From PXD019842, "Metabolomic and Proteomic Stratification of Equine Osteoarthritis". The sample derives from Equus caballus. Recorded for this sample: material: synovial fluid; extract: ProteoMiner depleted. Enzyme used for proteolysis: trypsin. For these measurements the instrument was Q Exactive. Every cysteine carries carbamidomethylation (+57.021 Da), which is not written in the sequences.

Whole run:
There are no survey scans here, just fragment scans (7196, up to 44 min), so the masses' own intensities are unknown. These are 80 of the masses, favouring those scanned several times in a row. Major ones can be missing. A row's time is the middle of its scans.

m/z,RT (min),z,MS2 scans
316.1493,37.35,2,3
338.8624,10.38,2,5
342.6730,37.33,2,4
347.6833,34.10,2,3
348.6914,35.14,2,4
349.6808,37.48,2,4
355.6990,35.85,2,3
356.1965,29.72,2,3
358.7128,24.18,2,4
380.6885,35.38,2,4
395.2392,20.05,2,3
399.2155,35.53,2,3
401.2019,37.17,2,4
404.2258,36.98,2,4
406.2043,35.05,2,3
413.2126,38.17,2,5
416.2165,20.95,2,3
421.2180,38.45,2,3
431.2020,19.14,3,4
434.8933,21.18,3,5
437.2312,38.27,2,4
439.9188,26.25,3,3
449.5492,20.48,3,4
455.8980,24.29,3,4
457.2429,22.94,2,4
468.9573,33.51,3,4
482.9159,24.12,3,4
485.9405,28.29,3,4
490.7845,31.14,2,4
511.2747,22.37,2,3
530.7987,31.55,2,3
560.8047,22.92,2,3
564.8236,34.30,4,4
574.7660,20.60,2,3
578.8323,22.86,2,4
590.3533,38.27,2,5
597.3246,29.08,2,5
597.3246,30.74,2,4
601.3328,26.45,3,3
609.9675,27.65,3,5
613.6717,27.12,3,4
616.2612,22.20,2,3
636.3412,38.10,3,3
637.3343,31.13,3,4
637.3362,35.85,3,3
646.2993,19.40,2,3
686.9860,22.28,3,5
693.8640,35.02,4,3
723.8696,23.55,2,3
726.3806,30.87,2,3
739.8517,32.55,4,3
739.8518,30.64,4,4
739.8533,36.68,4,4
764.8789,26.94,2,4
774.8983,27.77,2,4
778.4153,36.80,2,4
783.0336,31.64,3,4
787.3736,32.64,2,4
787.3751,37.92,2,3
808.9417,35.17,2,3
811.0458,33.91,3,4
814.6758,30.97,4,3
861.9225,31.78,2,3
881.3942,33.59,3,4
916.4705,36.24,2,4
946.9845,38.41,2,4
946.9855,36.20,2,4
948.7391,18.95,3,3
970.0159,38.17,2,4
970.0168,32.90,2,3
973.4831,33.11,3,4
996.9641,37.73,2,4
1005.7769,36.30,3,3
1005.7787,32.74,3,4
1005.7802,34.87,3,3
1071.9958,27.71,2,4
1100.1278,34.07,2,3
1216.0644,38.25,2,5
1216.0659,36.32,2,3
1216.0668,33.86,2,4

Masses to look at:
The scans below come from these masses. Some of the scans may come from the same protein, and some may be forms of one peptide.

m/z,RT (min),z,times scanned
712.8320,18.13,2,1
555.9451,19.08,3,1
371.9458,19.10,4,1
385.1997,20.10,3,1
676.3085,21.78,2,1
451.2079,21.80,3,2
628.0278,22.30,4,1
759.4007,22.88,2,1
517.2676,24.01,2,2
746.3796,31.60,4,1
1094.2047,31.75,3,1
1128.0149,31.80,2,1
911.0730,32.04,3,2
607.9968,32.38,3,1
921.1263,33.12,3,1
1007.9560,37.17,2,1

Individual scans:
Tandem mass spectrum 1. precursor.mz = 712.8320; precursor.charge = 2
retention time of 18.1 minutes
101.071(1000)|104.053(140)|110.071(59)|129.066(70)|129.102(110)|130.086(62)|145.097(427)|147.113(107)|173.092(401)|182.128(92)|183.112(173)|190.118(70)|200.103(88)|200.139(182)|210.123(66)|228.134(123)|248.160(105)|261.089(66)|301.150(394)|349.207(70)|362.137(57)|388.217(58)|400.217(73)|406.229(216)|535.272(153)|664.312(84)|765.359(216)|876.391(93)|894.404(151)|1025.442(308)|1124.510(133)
Identified fragments: 101.071: immonium Q, 104.053: immonium M, 129.102: y1-H2O+, 130.086: y1-NH3+, 145.097: a2+, 147.113: y1+, 173.092: b2+, 200.103: int AQ, 200.139: int QV-CO, 228.134: int QV, 248.160: y2+, 261.089: int ME, 301.150: b3+, 349.207: y3+, 362.137: int MET, 388.217: y4-H2O+, 400.217: b4+, 406.229: y4+, 535.272: y5+, 664.312: y6+, 765.359: y7+, 876.391: y8-H2O+, 894.404: y8+, 1025.442: y9+, 1124.510: y10+
Ranking:
1) TAQVMETEEGTTK: 0.99
Protein: a variant or close relative of Thiol proteinase inhibitor (KNG1, A0A5F5PUE2)

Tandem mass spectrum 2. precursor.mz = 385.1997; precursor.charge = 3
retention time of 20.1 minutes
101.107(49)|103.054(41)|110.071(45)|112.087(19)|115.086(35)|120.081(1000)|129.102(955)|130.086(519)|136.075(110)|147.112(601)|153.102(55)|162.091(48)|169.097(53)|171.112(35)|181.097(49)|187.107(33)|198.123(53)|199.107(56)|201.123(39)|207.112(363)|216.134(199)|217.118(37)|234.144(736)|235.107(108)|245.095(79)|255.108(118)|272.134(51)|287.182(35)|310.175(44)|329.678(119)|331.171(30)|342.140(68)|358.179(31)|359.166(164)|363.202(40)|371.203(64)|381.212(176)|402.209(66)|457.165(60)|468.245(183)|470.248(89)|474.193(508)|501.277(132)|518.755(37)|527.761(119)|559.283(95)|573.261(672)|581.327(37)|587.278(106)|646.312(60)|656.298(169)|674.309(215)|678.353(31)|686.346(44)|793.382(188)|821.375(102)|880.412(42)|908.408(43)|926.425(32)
Identified fragments: 101.107: immonium K, 112.087: immonium R-NH3, 120.081: immonium F, 129.102: y1-H2O+, 130.086: y1-NH3+, 147.112: y1+, 187.107: a2+, 201.123: int LS, 207.112: int SF-CO, 216.134: y2-H2O+, 217.118: y2-NH3+, 234.144: y2+, 235.107: int SF, 272.134: int DR, 359.166: int DRS, 363.202: y3-H2O+, 371.203: b3+, 381.212: y3+, 468.245: y4+, 470.248: y8++, 474.193: int DRSD, 518.755: y9-H2O++, 527.761: y9++, 573.261: b5+, 581.327: y5+, 686.346: b6+
Ranking:
1) VDRSDLSFSK: 0.99
Protein: Beta-2-microglobulin (B2M, P30441)

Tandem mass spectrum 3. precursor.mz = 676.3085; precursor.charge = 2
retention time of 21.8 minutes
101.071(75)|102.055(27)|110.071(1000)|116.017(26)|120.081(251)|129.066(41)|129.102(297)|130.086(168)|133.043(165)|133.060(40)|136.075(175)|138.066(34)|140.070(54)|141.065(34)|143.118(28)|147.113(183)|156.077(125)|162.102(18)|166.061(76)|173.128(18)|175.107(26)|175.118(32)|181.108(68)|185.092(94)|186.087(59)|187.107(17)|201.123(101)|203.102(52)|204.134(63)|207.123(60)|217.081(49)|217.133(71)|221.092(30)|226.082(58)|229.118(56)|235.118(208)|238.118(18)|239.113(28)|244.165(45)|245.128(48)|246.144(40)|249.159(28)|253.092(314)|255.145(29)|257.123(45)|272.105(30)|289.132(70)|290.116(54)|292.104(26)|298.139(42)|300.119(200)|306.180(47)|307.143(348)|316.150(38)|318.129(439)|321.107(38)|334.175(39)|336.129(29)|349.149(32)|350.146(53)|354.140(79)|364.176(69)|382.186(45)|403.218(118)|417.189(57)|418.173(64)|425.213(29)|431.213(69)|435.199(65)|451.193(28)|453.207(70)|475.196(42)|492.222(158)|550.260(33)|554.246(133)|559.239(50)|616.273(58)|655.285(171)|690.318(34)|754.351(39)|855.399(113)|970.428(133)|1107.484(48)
Identified fragments: 101.071: immonium Q, 110.071: immonium H, 120.081: immonium F, 129.102: y1-H2O+, 130.086: y1-NH3+, 133.043: immonium C(cam), 136.075: immonium Y, 147.113: y1+, 173.128: int TV-CO, 186.087: int GQ, 201.123: int TV, 207.123: int PH-CO, 217.081: int DT, 217.133: a2+, 221.092: int YG, 235.118: int PH, 245.128: b2+, 253.092: int HD, 289.132: y2-H2O+, 290.116: y2-NH3+, 298.139: int DTV-H2O, 307.143: y2+, 316.150: int DTV, 336.129: int HDT-H2O, 349.149: int YGQ, 350.146: int PHD, 354.140: int HDT, 364.176: b3-H2O+, 382.186: b3+, 417.189: y3-H2O+, 418.173: y3-NH3+, 435.199: y3+, 451.193: int PHDT, 453.207: int HDTV, 475.196: y4-NH3+, 492.222: y4+, 550.260: int PHDTV, 554.246: y9++, 655.285: y5+, 754.351: y6+, 855.399: y7+, 970.428: y8+, 1107.484: y9+
Ranking:
1) FPHDTVYGQCK: 0.99
Protein: Fetuin B (FETUB, F6RRV1)

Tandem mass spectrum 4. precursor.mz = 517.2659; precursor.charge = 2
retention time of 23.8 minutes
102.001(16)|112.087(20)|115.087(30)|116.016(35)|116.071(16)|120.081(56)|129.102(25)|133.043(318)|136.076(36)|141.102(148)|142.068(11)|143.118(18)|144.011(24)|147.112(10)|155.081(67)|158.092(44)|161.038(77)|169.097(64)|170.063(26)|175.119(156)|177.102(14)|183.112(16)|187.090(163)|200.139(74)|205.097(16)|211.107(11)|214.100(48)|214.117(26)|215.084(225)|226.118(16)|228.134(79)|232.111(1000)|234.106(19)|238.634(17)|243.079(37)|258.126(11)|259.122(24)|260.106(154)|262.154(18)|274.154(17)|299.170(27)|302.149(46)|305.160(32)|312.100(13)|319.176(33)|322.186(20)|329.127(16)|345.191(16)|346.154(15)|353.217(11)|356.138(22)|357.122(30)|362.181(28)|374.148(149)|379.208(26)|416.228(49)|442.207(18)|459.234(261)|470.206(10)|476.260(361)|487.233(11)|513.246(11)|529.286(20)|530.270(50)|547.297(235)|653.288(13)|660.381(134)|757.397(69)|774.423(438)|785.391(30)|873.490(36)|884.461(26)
Identified fragments: 112.087: immonium R-NH3, 120.081: immonium F, 133.043: a1+, 141.102: int AP-CO, 155.081: int PG, 158.092: y1-NH3+, 169.097: int AP, 175.119: y1+, 177.102: int GF-CO, 200.139: int NL-CO, 205.097: int GF, 214.117: int VN, 226.118: int APG, 228.134: int NL, 232.111: a2+, 238.634: y4++, 260.106: b2+, 274.154: y5++, 299.170: int NLA, 302.149: int PGF, 305.160: y2-NH3+, 322.186: y2+, 346.154: a3+, 356.138: b3-H2O+, 357.122: b3-NH3+, 362.181: y3-NH3+, 374.148: b3+, 379.208: y3+, 459.234: y4-NH3+, 470.206: b4-NH3+, 476.260: y4+, 487.233: b4+, 530.270: y5-NH3+, 547.297: y5+, 660.381: y6+, 757.397: y7-NH3+, 774.423: y7+, 873.490: y8+
Ranking:
1) CVNLAPGFR: 0.99
Protein: Thrombospondin-4 (THBS4, F7E0P3)

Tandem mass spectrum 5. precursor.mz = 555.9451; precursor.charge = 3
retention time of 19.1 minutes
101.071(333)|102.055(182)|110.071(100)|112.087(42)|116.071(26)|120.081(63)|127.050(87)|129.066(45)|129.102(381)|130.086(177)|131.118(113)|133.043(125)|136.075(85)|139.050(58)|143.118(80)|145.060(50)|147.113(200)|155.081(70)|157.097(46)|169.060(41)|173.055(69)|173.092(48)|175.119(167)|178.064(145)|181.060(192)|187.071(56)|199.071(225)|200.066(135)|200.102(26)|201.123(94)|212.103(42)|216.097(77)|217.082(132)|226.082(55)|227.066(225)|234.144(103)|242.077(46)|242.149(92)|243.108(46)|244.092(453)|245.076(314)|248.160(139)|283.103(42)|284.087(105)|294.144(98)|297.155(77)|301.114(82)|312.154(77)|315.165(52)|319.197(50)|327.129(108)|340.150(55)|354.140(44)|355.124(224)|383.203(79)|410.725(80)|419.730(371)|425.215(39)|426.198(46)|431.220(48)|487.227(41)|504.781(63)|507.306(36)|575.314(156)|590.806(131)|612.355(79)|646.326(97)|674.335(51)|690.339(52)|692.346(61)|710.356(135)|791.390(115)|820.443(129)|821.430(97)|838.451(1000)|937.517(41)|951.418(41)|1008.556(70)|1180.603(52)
Identified fragments: 101.071: immonium Q, 102.055: a1+, 110.071: immonium H, 112.087: immonium R-NH3, 116.071: y2-NH3++, 129.102: y1-H2O+, 130.086: y1-NH3+, 145.060: int GD-CO, 147.113: y1+, 155.081: int AT-H2O, 173.055: int GD, 173.092: int AT, 187.071: int DA, 217.082: a2+, 227.066: b2-H2O+, 242.149: int LQ, 244.092: int GDA, 245.076: b2+, 248.160: y2+, 301.114: int QGD, 319.197: y3+, 340.150: b3-H2O+, 383.203: int PER, 410.725: y7-H2O++, 419.730: y7++, 504.781: y9++, 590.806: y11++, 612.355: y5+, 646.326: y12-NH3++, 692.346: int PERHAT, 820.443: y7-H2O+, 821.430: y7-NH3+, 838.451: y7+, 937.517: y8+, 1008.556: y9+, 1180.603: y11+
Ranking:
1) EDLQGDAVPERHATK: 0.99
Protein: Serpin family A member 1 (SERPINA1, A0A5F5PRE7)

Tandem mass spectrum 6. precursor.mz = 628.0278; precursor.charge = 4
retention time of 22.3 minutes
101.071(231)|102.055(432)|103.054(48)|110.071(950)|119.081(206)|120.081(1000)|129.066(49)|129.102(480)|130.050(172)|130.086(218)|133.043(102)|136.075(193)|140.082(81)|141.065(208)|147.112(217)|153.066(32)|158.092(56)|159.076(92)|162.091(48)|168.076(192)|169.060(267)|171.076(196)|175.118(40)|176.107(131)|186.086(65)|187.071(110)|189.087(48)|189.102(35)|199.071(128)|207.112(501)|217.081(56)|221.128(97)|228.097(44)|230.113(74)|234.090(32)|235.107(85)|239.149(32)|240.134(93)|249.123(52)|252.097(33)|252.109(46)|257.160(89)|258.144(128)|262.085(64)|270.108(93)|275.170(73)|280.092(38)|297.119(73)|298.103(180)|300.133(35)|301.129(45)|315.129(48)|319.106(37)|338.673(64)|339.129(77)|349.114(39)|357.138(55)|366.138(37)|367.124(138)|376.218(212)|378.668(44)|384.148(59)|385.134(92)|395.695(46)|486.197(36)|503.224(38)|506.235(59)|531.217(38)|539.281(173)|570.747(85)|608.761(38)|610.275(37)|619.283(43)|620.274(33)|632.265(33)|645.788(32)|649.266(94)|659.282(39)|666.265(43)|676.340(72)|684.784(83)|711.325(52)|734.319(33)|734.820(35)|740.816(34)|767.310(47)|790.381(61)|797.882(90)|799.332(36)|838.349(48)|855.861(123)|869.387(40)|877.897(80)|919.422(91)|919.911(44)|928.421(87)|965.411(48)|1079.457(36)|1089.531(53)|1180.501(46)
Identified fragments: -
Ranking: not identified

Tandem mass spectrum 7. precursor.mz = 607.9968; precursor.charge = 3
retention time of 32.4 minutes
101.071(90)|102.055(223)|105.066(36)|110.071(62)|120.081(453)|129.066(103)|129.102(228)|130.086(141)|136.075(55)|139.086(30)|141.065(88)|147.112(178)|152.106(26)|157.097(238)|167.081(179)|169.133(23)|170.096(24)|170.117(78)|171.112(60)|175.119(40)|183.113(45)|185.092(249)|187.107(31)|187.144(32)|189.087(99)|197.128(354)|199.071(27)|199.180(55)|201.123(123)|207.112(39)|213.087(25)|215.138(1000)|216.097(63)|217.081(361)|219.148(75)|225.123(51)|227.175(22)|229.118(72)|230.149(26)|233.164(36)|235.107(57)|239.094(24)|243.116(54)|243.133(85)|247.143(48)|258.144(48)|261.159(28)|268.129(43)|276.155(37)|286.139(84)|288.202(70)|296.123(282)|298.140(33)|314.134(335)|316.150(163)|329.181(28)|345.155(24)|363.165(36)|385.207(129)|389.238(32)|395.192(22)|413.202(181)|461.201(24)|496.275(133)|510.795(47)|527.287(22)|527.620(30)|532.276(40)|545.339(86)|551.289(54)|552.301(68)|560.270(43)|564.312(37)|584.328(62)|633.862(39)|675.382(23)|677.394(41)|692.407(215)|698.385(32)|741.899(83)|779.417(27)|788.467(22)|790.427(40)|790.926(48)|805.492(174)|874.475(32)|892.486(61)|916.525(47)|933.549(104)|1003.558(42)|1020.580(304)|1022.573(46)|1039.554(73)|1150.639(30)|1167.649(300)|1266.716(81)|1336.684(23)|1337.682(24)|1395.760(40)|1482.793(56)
Identified fragments: 101.071: immonium Q, 102.055: a1+, 120.081: immonium F, 129.102: y1-H2O+, 130.086: y1-NH3+, 147.112: y1+, 157.097: int PS-CO, 167.081: int PS-H2O, 185.092: int PS, 189.087: int SE-CO, 199.071: int SE-H2O, 201.123: int EV-CO, 207.112: int FS-CO, 215.138: a2+, 216.097: int SQ, 217.081: int SE, 219.148: int VF-CO, 225.123: b2-H2O+, 229.118: int EV, 233.164: int LF-CO, 235.107: int FS, 243.133: b2+, 247.143: int VF, 258.144: y2-H2O+, 261.159: int LF, 276.155: y2+, 296.123: int PSE-H2O, 298.140: int SEV-H2O, 314.134: int PSE, 316.150: int SEV, 329.181: int SQL, 345.155: int FSQ-H2O, 363.165: int FSQ, 389.238: y3+, 413.202: int PSEV, 510.795: y8++, 527.287: y13+++, 527.620: y13+++ M+1, 545.339: y4+, 560.270: int PSEVF, 584.328: y9++, 633.862: y10++, 675.382: y5-NH3+, 692.407: y5+, 698.385: y11++, 741.899: y12++, 788.467: y6-NH3+, 790.427: y13++, 790.926: y13++ M+1, 805.492: y6+, 916.525: y7-NH3+, 933.549: y7+, 1003.558: y8-NH3+, 1020.580: y8+, 1167.649: y9+, 1266.716: y10+, 1395.760: y11+, 1482.793: y12+
Ranking:
1) ELPSEVFSQLFRLEK: 0.99
Protein: Carboxypeptidase N subunit 2 (CPN2, A0A9L0SFU2)

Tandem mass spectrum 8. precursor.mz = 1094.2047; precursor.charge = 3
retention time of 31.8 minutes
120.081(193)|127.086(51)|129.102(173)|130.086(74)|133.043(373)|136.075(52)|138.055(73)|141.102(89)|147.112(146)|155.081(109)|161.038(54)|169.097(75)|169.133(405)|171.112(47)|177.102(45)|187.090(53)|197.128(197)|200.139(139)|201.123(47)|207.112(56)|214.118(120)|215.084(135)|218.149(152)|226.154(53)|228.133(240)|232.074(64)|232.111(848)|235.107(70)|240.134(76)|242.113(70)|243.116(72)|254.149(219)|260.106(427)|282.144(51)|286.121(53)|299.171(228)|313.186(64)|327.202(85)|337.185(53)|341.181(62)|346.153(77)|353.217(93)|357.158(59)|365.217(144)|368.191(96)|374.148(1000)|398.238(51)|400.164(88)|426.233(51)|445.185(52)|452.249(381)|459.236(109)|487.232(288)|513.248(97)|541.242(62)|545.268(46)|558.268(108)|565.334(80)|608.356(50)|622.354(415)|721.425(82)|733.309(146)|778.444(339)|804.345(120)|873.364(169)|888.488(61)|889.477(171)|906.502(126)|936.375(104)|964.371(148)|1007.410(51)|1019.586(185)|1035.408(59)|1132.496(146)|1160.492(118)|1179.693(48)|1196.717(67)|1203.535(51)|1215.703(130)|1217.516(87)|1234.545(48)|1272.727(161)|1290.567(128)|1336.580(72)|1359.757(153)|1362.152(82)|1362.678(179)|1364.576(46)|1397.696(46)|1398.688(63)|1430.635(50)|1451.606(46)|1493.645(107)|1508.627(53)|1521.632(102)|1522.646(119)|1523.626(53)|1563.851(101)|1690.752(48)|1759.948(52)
Relative to scan 4, this peptide measures about 2247.08 Da heavier. Shared peaks include scan 4's b2+, b3+ and b4+. Moved by the same mass, divided by the ion's charge: scan 4's y5++ to 1397.696 (y27++ here).
Identified fragments: 120.081: immonium F, 127.086: int PG-CO, 129.102: y1-H2O+, 130.086: y1-NH3+, 133.043: a1+, 141.102: int AP-CO, 147.112: y1+, 155.081: int PG, 169.097: int AP, 169.133: int PV-CO, 171.112: int GI, 197.128: int PV, 200.139: y2-H2O+, 201.123: y2-NH3+, 207.112: int FS-CO, 214.118: int VN, 218.149: y2+, 228.133: int NL, 232.074: int AC, 232.111: a2+, 235.107: int FS, 242.113: int SGP, 254.149: int PVG, 260.106: b2+, 299.171: int NLA, 327.202: int VNL, 341.181: int SGPV, 346.153: a3+, 357.158: int CPV, 365.217: y3+, 374.148: b3+, 398.238: int VNLA, 452.249: y4+, 459.236: a4+, 487.232: b4+, 541.242: b5-NH3+, 545.268: int PVGFSG, 558.268: b5+, 565.334: y5+, 608.356: y12++, 622.354: y6+, 721.425: y7+, 733.309: int PGFRCD, 778.444: y8+, 888.488: y9-H2O+, 889.477: y9-NH3+, 906.502: y9+, 1019.586: y10+, 1215.703: y12+, 1272.727: y13+, 1290.567: b11+, 1359.757: y14+, 1397.696: y27++, 1493.645: a13+, 1521.632: b13+, 1522.646: b13+ M+1, 1563.851: y16+
Ranking:
1) CVNLAPGFRCDACPVGFSGPVLQGVGISFAK: 0.99
Protein: Thrombospondin-4 (THBS4, F7E0P3)

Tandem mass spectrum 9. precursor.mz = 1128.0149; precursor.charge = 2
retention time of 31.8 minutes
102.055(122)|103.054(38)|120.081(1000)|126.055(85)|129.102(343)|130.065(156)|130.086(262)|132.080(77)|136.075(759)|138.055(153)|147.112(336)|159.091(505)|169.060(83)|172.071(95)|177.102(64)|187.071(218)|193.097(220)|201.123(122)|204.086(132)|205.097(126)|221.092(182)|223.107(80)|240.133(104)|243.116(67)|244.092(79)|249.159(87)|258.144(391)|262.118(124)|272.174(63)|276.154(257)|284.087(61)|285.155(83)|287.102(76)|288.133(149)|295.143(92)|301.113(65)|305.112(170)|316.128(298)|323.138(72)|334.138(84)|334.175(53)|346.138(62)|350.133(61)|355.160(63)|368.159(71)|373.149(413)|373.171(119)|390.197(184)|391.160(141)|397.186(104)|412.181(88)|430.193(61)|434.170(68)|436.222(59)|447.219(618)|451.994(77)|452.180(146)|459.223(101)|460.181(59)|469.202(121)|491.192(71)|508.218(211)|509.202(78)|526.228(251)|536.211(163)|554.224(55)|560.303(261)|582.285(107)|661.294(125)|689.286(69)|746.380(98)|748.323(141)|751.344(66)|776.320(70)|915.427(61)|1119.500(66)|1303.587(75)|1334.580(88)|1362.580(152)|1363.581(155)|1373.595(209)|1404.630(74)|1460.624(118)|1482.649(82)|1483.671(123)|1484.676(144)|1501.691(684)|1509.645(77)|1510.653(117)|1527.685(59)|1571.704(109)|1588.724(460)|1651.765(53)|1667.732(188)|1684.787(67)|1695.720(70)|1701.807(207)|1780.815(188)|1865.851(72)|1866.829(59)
Identified fragments: 102.055: a1+, 120.081: immonium F, 129.102: y1-H2O+, 130.086: y1-NH3+, 136.075: immonium Y, 147.112: y1+, 159.091: immonium W, 169.060: b2-H2O+, 172.071: int GN, 177.102: int GF-CO, 187.071: b2+, 193.097: int GY-CO, 201.123: int LS, 205.097: int GF, 221.092: int GY, 244.092: int NE, 258.144: y2-H2O+, 262.118: int GFG, 276.154: y2+, 285.155: int LGN, 301.113: int GNE, 316.128: b3-H2O+, 334.138: b3+, 334.175: int GYL, 368.159: int FGY, 373.149: b4-H2O+, 373.171: y3-NH3+, 390.197: y3+, 391.160: b4+, 430.193: y4-NH3+, 447.219: y4+, 526.228: a5+, 536.211: b5-H2O+, 554.224: b5+, 560.303: y5+, 746.380: y6+, 751.344: y13++, 1119.500: precursor-NH3++, 1303.587: y11+, 1334.580: a13+, 1362.580: b13+, 1363.581: b13+ M+1, 1404.630: y12+, 1483.671: y13-H2O+, 1484.676: y13-NH3+, 1501.691: y13+, 1509.645: b14+, 1510.653: b14+ M+1, 1571.704: y14-NH3+, 1588.724: y14+, 1667.732: a15+, 1684.787: y15-NH3+, 1695.720: b15+, 1701.807: y15+
Ranking:
1) EGFGYLSPTGTTEFWLGNEK with a sodium ion in place of a proton (+21.982 Da) (unlocalised): 0.90
Protein: Fibrinogen gamma chain (FGG, F6W2Y1)

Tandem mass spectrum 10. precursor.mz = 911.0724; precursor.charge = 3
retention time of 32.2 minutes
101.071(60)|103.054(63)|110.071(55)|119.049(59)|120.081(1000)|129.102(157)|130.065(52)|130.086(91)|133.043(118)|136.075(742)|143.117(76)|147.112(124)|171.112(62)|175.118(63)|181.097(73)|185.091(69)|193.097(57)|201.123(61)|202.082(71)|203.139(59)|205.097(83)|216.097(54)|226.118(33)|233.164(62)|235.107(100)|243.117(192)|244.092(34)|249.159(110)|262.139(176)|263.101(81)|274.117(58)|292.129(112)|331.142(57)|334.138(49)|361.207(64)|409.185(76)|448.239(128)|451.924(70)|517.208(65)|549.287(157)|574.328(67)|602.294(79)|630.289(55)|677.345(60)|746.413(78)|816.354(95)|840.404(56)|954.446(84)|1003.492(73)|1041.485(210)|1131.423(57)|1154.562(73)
Identified fragments: 101.071: immonium Q, 120.081: immonium F, 129.102: y1-H2O+, 130.086: y1-NH3+, 133.043: immonium C(cam), 136.075: immonium Y, 143.117: int GI-CO, 147.112: y1+, 171.112: int GI, 201.123: int LS, 202.082: int SN, 205.097: b2+, 235.107: int DF-CO, 262.139: y2+, 263.101: int DF, 274.117: b3-H2O+, 292.129: b3+, 331.142: int CGI, 334.138: int ADF, 361.207: y3+, 448.239: y4+, 517.208: int PTTCG, 549.287: y5+, 630.289: int PTTCGI, 677.345: y6+, 840.404: y7+, 954.446: y8+, 1041.485: y9+, 1131.423: b10+, 1154.562: y10+
Ranking:
1) FGSYCPTTCGIADFLSNYQTSVDK: 0.99
Protein: Fibrinogen gamma chain (FGG, F6W2Y1)

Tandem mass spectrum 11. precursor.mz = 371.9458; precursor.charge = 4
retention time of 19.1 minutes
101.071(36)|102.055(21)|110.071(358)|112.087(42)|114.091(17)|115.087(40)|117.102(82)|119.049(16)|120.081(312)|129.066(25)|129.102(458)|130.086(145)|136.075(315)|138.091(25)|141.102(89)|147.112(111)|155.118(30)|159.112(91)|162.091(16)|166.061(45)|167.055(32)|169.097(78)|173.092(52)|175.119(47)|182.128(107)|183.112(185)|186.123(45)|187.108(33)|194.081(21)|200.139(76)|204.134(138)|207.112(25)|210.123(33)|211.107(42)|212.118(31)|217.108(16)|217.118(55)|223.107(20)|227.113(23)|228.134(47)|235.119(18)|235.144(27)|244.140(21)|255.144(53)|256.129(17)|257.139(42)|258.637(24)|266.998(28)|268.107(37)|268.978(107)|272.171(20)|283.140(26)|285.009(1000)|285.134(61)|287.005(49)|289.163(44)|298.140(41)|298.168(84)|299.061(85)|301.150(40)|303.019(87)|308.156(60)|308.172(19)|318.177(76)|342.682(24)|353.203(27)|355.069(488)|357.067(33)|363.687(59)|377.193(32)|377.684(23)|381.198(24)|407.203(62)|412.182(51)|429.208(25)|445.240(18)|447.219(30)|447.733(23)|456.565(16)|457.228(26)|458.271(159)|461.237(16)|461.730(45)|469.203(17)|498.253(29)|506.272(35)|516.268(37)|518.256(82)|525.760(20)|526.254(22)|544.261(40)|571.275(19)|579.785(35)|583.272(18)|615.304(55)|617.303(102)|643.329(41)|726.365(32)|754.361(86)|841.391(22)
Identified fragments: 101.071: immonium Q, 102.055: immonium E, 110.071: immonium H, 112.087: immonium R-NH3, 129.102: y1-H2O+, 130.086: y1-NH3+, 136.075: immonium Y, 147.112: y1+, 186.123: y2-H2O+, 187.108: y2-NH3+, 200.139: a2+, 204.134: y2+, 210.123: b2-H2O+, 211.107: b2-NH3+, 228.134: b2+, 298.140: int PAE, 301.150: y3-NH3+, 308.156: y6++, 318.177: y3+, 381.198: int SRH, 407.203: int YSR, 412.182: int PAEN, 429.208: y4-H2O+, 447.219: y4+, 469.203: int PAENG, 498.253: y9++, 506.272: int VYSR, 518.256: y5+, 544.261: int YSRH, 571.275: y10-NH3++, 579.785: y10++, 615.304: y6+
Ranking:
1) VQVYSRHPAENGK: 0.99
Protein: Beta-2-microglobulin (B2M, P30441)

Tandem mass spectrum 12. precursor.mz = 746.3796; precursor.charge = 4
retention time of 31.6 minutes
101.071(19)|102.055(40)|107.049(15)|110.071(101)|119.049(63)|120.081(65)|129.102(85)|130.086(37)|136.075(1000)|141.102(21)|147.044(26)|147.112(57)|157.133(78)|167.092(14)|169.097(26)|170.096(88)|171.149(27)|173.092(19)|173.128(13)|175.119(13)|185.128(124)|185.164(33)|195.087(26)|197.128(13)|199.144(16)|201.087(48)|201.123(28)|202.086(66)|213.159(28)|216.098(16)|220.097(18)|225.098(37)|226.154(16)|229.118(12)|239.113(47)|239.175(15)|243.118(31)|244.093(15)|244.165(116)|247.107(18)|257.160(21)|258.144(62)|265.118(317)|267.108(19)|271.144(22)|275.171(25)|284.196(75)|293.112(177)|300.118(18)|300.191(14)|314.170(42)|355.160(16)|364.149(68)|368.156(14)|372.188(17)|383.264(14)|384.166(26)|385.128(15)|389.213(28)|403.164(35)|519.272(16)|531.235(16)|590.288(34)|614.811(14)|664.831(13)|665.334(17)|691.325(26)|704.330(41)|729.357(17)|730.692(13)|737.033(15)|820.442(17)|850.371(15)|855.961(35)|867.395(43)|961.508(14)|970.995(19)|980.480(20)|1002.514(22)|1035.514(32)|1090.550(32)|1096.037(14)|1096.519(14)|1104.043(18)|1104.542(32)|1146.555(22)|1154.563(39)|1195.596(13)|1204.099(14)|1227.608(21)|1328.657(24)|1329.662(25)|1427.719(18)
Identified fragments: 101.071: immonium Q, 102.055: immonium E, 110.071: immonium H, 120.081: immonium F, 129.102: y1-H2O+, 130.086: y1-NH3+, 136.075: immonium Y, 147.112: y1+, 157.133: int AL-CO, 171.149: int VV-CO, 173.092: int EA-CO, 173.128: int VT-CO, 185.128: int AL, 185.164: int LV-CO, 199.144: int VV, 201.087: int EA, 201.123: int VT, 213.159: int LV, 216.098: int QD-CO, 229.118: int DI, 239.113: int TH, 244.093: int QD, 257.160: y2-H2O+, 258.144: y2-NH3+, 265.118: a2+, 267.108: int HE, 275.171: y2+, 284.196: int ALV, 293.112: b2+, 300.191: int VVT, 314.170: int EAL, 364.149: b3+, 368.156: int THE, 372.188: y3-NH3+, 383.264: int ALVV, 389.213: y3+, 590.288: y5+, 704.330: y6+, 850.371: y7-NH3+, 867.395: y7+, 970.995: y16++, 980.480: y8+, 1035.514: y17++, 1104.043: y18++, 1104.542: y18++ M+1, 1154.563: y19++, 1195.596: y20-NH3++, 1204.099: y20++
Ranking:
1) YEALVVTHESTIRFLQDIYNSNNQK: 0.99
Protein: Fibrinogen gamma chain (FGG, F6W2Y1)

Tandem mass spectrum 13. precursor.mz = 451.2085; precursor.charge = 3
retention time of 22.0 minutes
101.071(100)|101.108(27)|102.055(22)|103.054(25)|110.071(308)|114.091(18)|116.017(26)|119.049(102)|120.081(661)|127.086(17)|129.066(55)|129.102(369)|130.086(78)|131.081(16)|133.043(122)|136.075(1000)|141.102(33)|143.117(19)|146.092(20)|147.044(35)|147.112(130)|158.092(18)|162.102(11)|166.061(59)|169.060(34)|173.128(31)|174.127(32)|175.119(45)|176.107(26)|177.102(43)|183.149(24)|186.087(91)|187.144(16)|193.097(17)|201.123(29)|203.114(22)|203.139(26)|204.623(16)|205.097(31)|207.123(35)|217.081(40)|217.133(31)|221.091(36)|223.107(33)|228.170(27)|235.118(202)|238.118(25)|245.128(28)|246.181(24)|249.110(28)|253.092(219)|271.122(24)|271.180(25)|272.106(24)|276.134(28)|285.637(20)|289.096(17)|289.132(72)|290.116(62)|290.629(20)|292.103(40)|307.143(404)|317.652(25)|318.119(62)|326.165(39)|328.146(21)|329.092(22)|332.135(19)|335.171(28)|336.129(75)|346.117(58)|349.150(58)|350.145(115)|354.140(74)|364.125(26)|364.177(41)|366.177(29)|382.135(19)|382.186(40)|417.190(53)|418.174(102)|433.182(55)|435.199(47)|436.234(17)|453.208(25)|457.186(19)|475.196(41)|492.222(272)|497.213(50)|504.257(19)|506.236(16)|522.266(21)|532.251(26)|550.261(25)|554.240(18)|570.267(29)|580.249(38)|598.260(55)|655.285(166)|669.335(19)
The same neutral mass as scan 3, at another charge and at about the same time. Shared peaks include that scan's b2+, b3+, y1+, y2+, y3+, y4+ and y5+.
Identified fragments: 101.071: immonium Q, 101.108: immonium K, 110.071: immonium H, 120.081: immonium F, 129.102: y1-H2O+, 130.086: y1-NH3+, 133.043: immonium C(cam), 136.075: immonium Y, 147.112: y1+, 158.092: int GQ-CO, 173.128: int TV-CO, 186.087: int GQ, 193.097: int YG-CO, 201.123: int TV, 207.123: int PH-CO, 217.081: int DT, 217.133: a2+, 221.091: int YG, 235.118: int PH, 245.128: b2+, 249.110: b4++, 253.092: int HD, 289.096: int QC, 289.132: y2-H2O+, 290.116: y2-NH3+, 290.629: b5-H2O++, 307.143: y2+, 328.146: y5++, 336.129: int HDT-H2O, 346.117: int GQC, 349.150: int YGQ, 350.145: int PHD, 354.140: int HDT, 364.177: b3-H2O+, 382.186: b3+, 417.190: y3-H2O+, 418.174: y3-NH3+, 435.199: y3+, 453.208: int HDTV, 475.196: y4-NH3+, 492.222: y4+, 497.213: b4+, 550.261: int PHDTV, 570.267: a5+, 580.249: b5-H2O+, 598.260: b5+, 655.285: y5+
Ranking:
1) FPHDTVYGQCK: 0.99
Protein: Fetuin B (FETUB, F6RRV1)

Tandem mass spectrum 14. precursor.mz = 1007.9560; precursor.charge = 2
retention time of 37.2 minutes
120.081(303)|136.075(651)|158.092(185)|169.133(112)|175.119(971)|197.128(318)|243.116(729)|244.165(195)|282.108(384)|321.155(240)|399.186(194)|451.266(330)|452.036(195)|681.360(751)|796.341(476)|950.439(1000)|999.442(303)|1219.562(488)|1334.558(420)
Identified fragments: 120.081: immonium F, 136.075: immonium Y, 158.092: y1-NH3+, 169.133: int PV-CO, 175.119: y1+, 197.128: int PV, 282.108: b3-H2O+, 321.155: y2-NH3+, 399.186: b4+, 451.266: y3+, 681.360: y5+, 796.341: b7+, 950.439: y15++, 999.442: precursor-NH3++, 1219.562: y9+, 1334.558: b11+
Ranking:
1) DSPVLFDFFEDTELYR with a sodium ion in place of a proton (+21.982 Da) (unlocalised): 0.40
2) none of these: 0.60
Protein: Histidine-rich glycoprotein (hrg, A0A915VF08), if the peptide is right

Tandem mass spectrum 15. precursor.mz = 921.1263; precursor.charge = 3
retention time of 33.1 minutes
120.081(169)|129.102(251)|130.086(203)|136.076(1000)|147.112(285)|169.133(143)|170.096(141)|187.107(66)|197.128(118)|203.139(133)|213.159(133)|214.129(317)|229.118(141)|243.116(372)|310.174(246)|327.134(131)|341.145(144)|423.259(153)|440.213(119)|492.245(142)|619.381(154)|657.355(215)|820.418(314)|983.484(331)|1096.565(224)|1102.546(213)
Identified fragments: 129.102: y1-H2O+, 130.086: y1-NH3+, 136.076: immonium Y, 147.112: y1+, 169.133: int PV-CO, 197.128: int PV, 213.159: int LV, 229.118: int LD, 310.174: y2+, 327.134: int YY, 423.259: y3+, 492.245: b9++, 619.381: y5+, 657.355: b7+, 820.418: b8+, 983.484: b9+, 1096.565: b10+, 1102.546: y18++
Ranking:
1) KAESAAVYYLVLDVEESDCPVLYK: 0.90
Protein: Histidine-rich glycoprotein (hrg, A0A915VF08)

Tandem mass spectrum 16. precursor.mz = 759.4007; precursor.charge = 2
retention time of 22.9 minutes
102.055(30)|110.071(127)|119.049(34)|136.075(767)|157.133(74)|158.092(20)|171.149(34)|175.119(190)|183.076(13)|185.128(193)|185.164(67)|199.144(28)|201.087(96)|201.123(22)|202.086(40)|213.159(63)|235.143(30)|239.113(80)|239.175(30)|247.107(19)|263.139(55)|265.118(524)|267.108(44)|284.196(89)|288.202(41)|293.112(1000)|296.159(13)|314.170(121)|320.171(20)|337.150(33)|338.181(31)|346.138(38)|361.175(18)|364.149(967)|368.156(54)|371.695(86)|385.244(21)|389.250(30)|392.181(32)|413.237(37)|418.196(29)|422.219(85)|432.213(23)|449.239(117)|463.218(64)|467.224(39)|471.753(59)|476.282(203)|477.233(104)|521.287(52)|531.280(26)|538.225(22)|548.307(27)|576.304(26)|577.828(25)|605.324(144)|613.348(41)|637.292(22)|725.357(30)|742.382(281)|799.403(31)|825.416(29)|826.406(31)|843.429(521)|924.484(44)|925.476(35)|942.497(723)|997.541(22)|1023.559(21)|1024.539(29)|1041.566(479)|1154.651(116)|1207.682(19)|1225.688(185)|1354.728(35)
Compared with scan 12, this peptide measures about 1464.70 Da lighter. The peaks in common include that scan's b2+ and b3+. Moved by the same mass, divided by the ion's charge: scan 12's y18++ to 371.695 (y6++ here), y19++ to 422.219 (y7++ here), y20++ to 471.753 (y8++ here).
Identified fragments: 102.055: immonium E, 110.071: immonium H, 136.075: immonium Y, 157.133: int AL-CO, 158.092: y1-NH3+, 171.149: int VV-CO, 175.119: y1+, 183.076: int EA-H2O, 185.128: int AL, 185.164: int LV-CO, 199.144: int VV, 201.087: int EA, 201.123: int VT, 213.159: int LV, 239.113: int TH, 265.118: a2+, 267.108: int HE, 284.196: int ALV, 288.202: y2+, 293.112: b2+, 296.159: int EAL-H2O, 314.170: int EAL, 320.171: int VTH-H2O, 338.181: int VTH, 346.138: b3-H2O+, 364.149: b3+, 368.156: int THE, 371.695: y6++, 389.250: y3+, 413.237: int EALV, 422.219: y7++, 449.239: a4+, 467.224: int VTHE, 471.753: y8++, 476.282: y4+, 477.233: b4+, 521.287: y9++, 548.307: a5+, 576.304: b5+, 577.828: y10++, 605.324: y5+, 613.348: y11++, 725.357: y6-NH3+, 742.382: y6+, 825.416: y7-H2O+, 826.406: y7-NH3+, 843.429: y7+, 924.484: y8-H2O+, 925.476: y8-NH3+, 942.497: y8+, 1023.559: y9-H2O+, 1024.539: y9-NH3+, 1041.566: y9+, 1154.651: y10+, 1207.682: y11-H2O+, 1225.688: y11+, 1354.728: y12+
Ranking:
1) YEALVVTHESTIR: 0.99
Protein: Fibrinogen gamma chain (FGG, F6W2Y1)

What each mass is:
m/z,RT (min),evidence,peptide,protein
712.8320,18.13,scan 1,TAQVMETEEGTTK,a variant or close relative of KNG1
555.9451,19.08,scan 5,EDLQGDAVPERHATK,SERPINA1
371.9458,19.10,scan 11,VQVYSRHPAENGK,B2M
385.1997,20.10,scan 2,VDRSDLSFSK,B2M
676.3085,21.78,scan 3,FPHDTVYGQCK,FETUB
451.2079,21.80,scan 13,FPHDTVYGQCK,FETUB
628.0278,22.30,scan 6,unknown,-
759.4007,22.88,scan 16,YEALVVTHESTIR,FGG
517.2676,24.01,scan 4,CVNLAPGFR,THBS4
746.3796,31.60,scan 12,YEALVVTHESTIRFLQDIYNSNNQK,FGG
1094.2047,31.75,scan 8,CVNLAPGFRCDACPVGFSGPVLQGVGISFAK,THBS4
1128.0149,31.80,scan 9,"EGFGYLSPTGTTEFWLGNEK, carrying a sodium ion in place of a proton (+21.982 Da) at an undetermined site",FGG
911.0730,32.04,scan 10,FGSYCPTTCGIADFLSNYQTSVDK,FGG
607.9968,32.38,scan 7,ELPSEVFSQLFRLEK,CPN2
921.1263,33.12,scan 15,KAESAAVYYLVLDVEESDCPVLYK,hrg
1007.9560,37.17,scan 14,"DSPVLFDFFEDTELYR, carrying a sodium ion in place of a proton (+21.982 Da) at an undetermined site (only a guess)","hrg, if the peptide is right"

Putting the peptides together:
- Scans 2 and 11: 2 peptides of Beta-2-microglobulin (B2M, P30441). These scans cover residues 27-39 and 68-77 of its 118 residues.
- Scans 4 and 8: 2 peptides of Thrombospondin-4 (THBS4, F7E0P3). These scans cover residues 341-371 of its 961 residues.
- Scans 9, 10, 12 and 16: 4 peptides of Fibrinogen gamma chain (FGG, F6W2Y1). These scans cover residues 41-64, 122-146 and 246-265 of its 444 residues.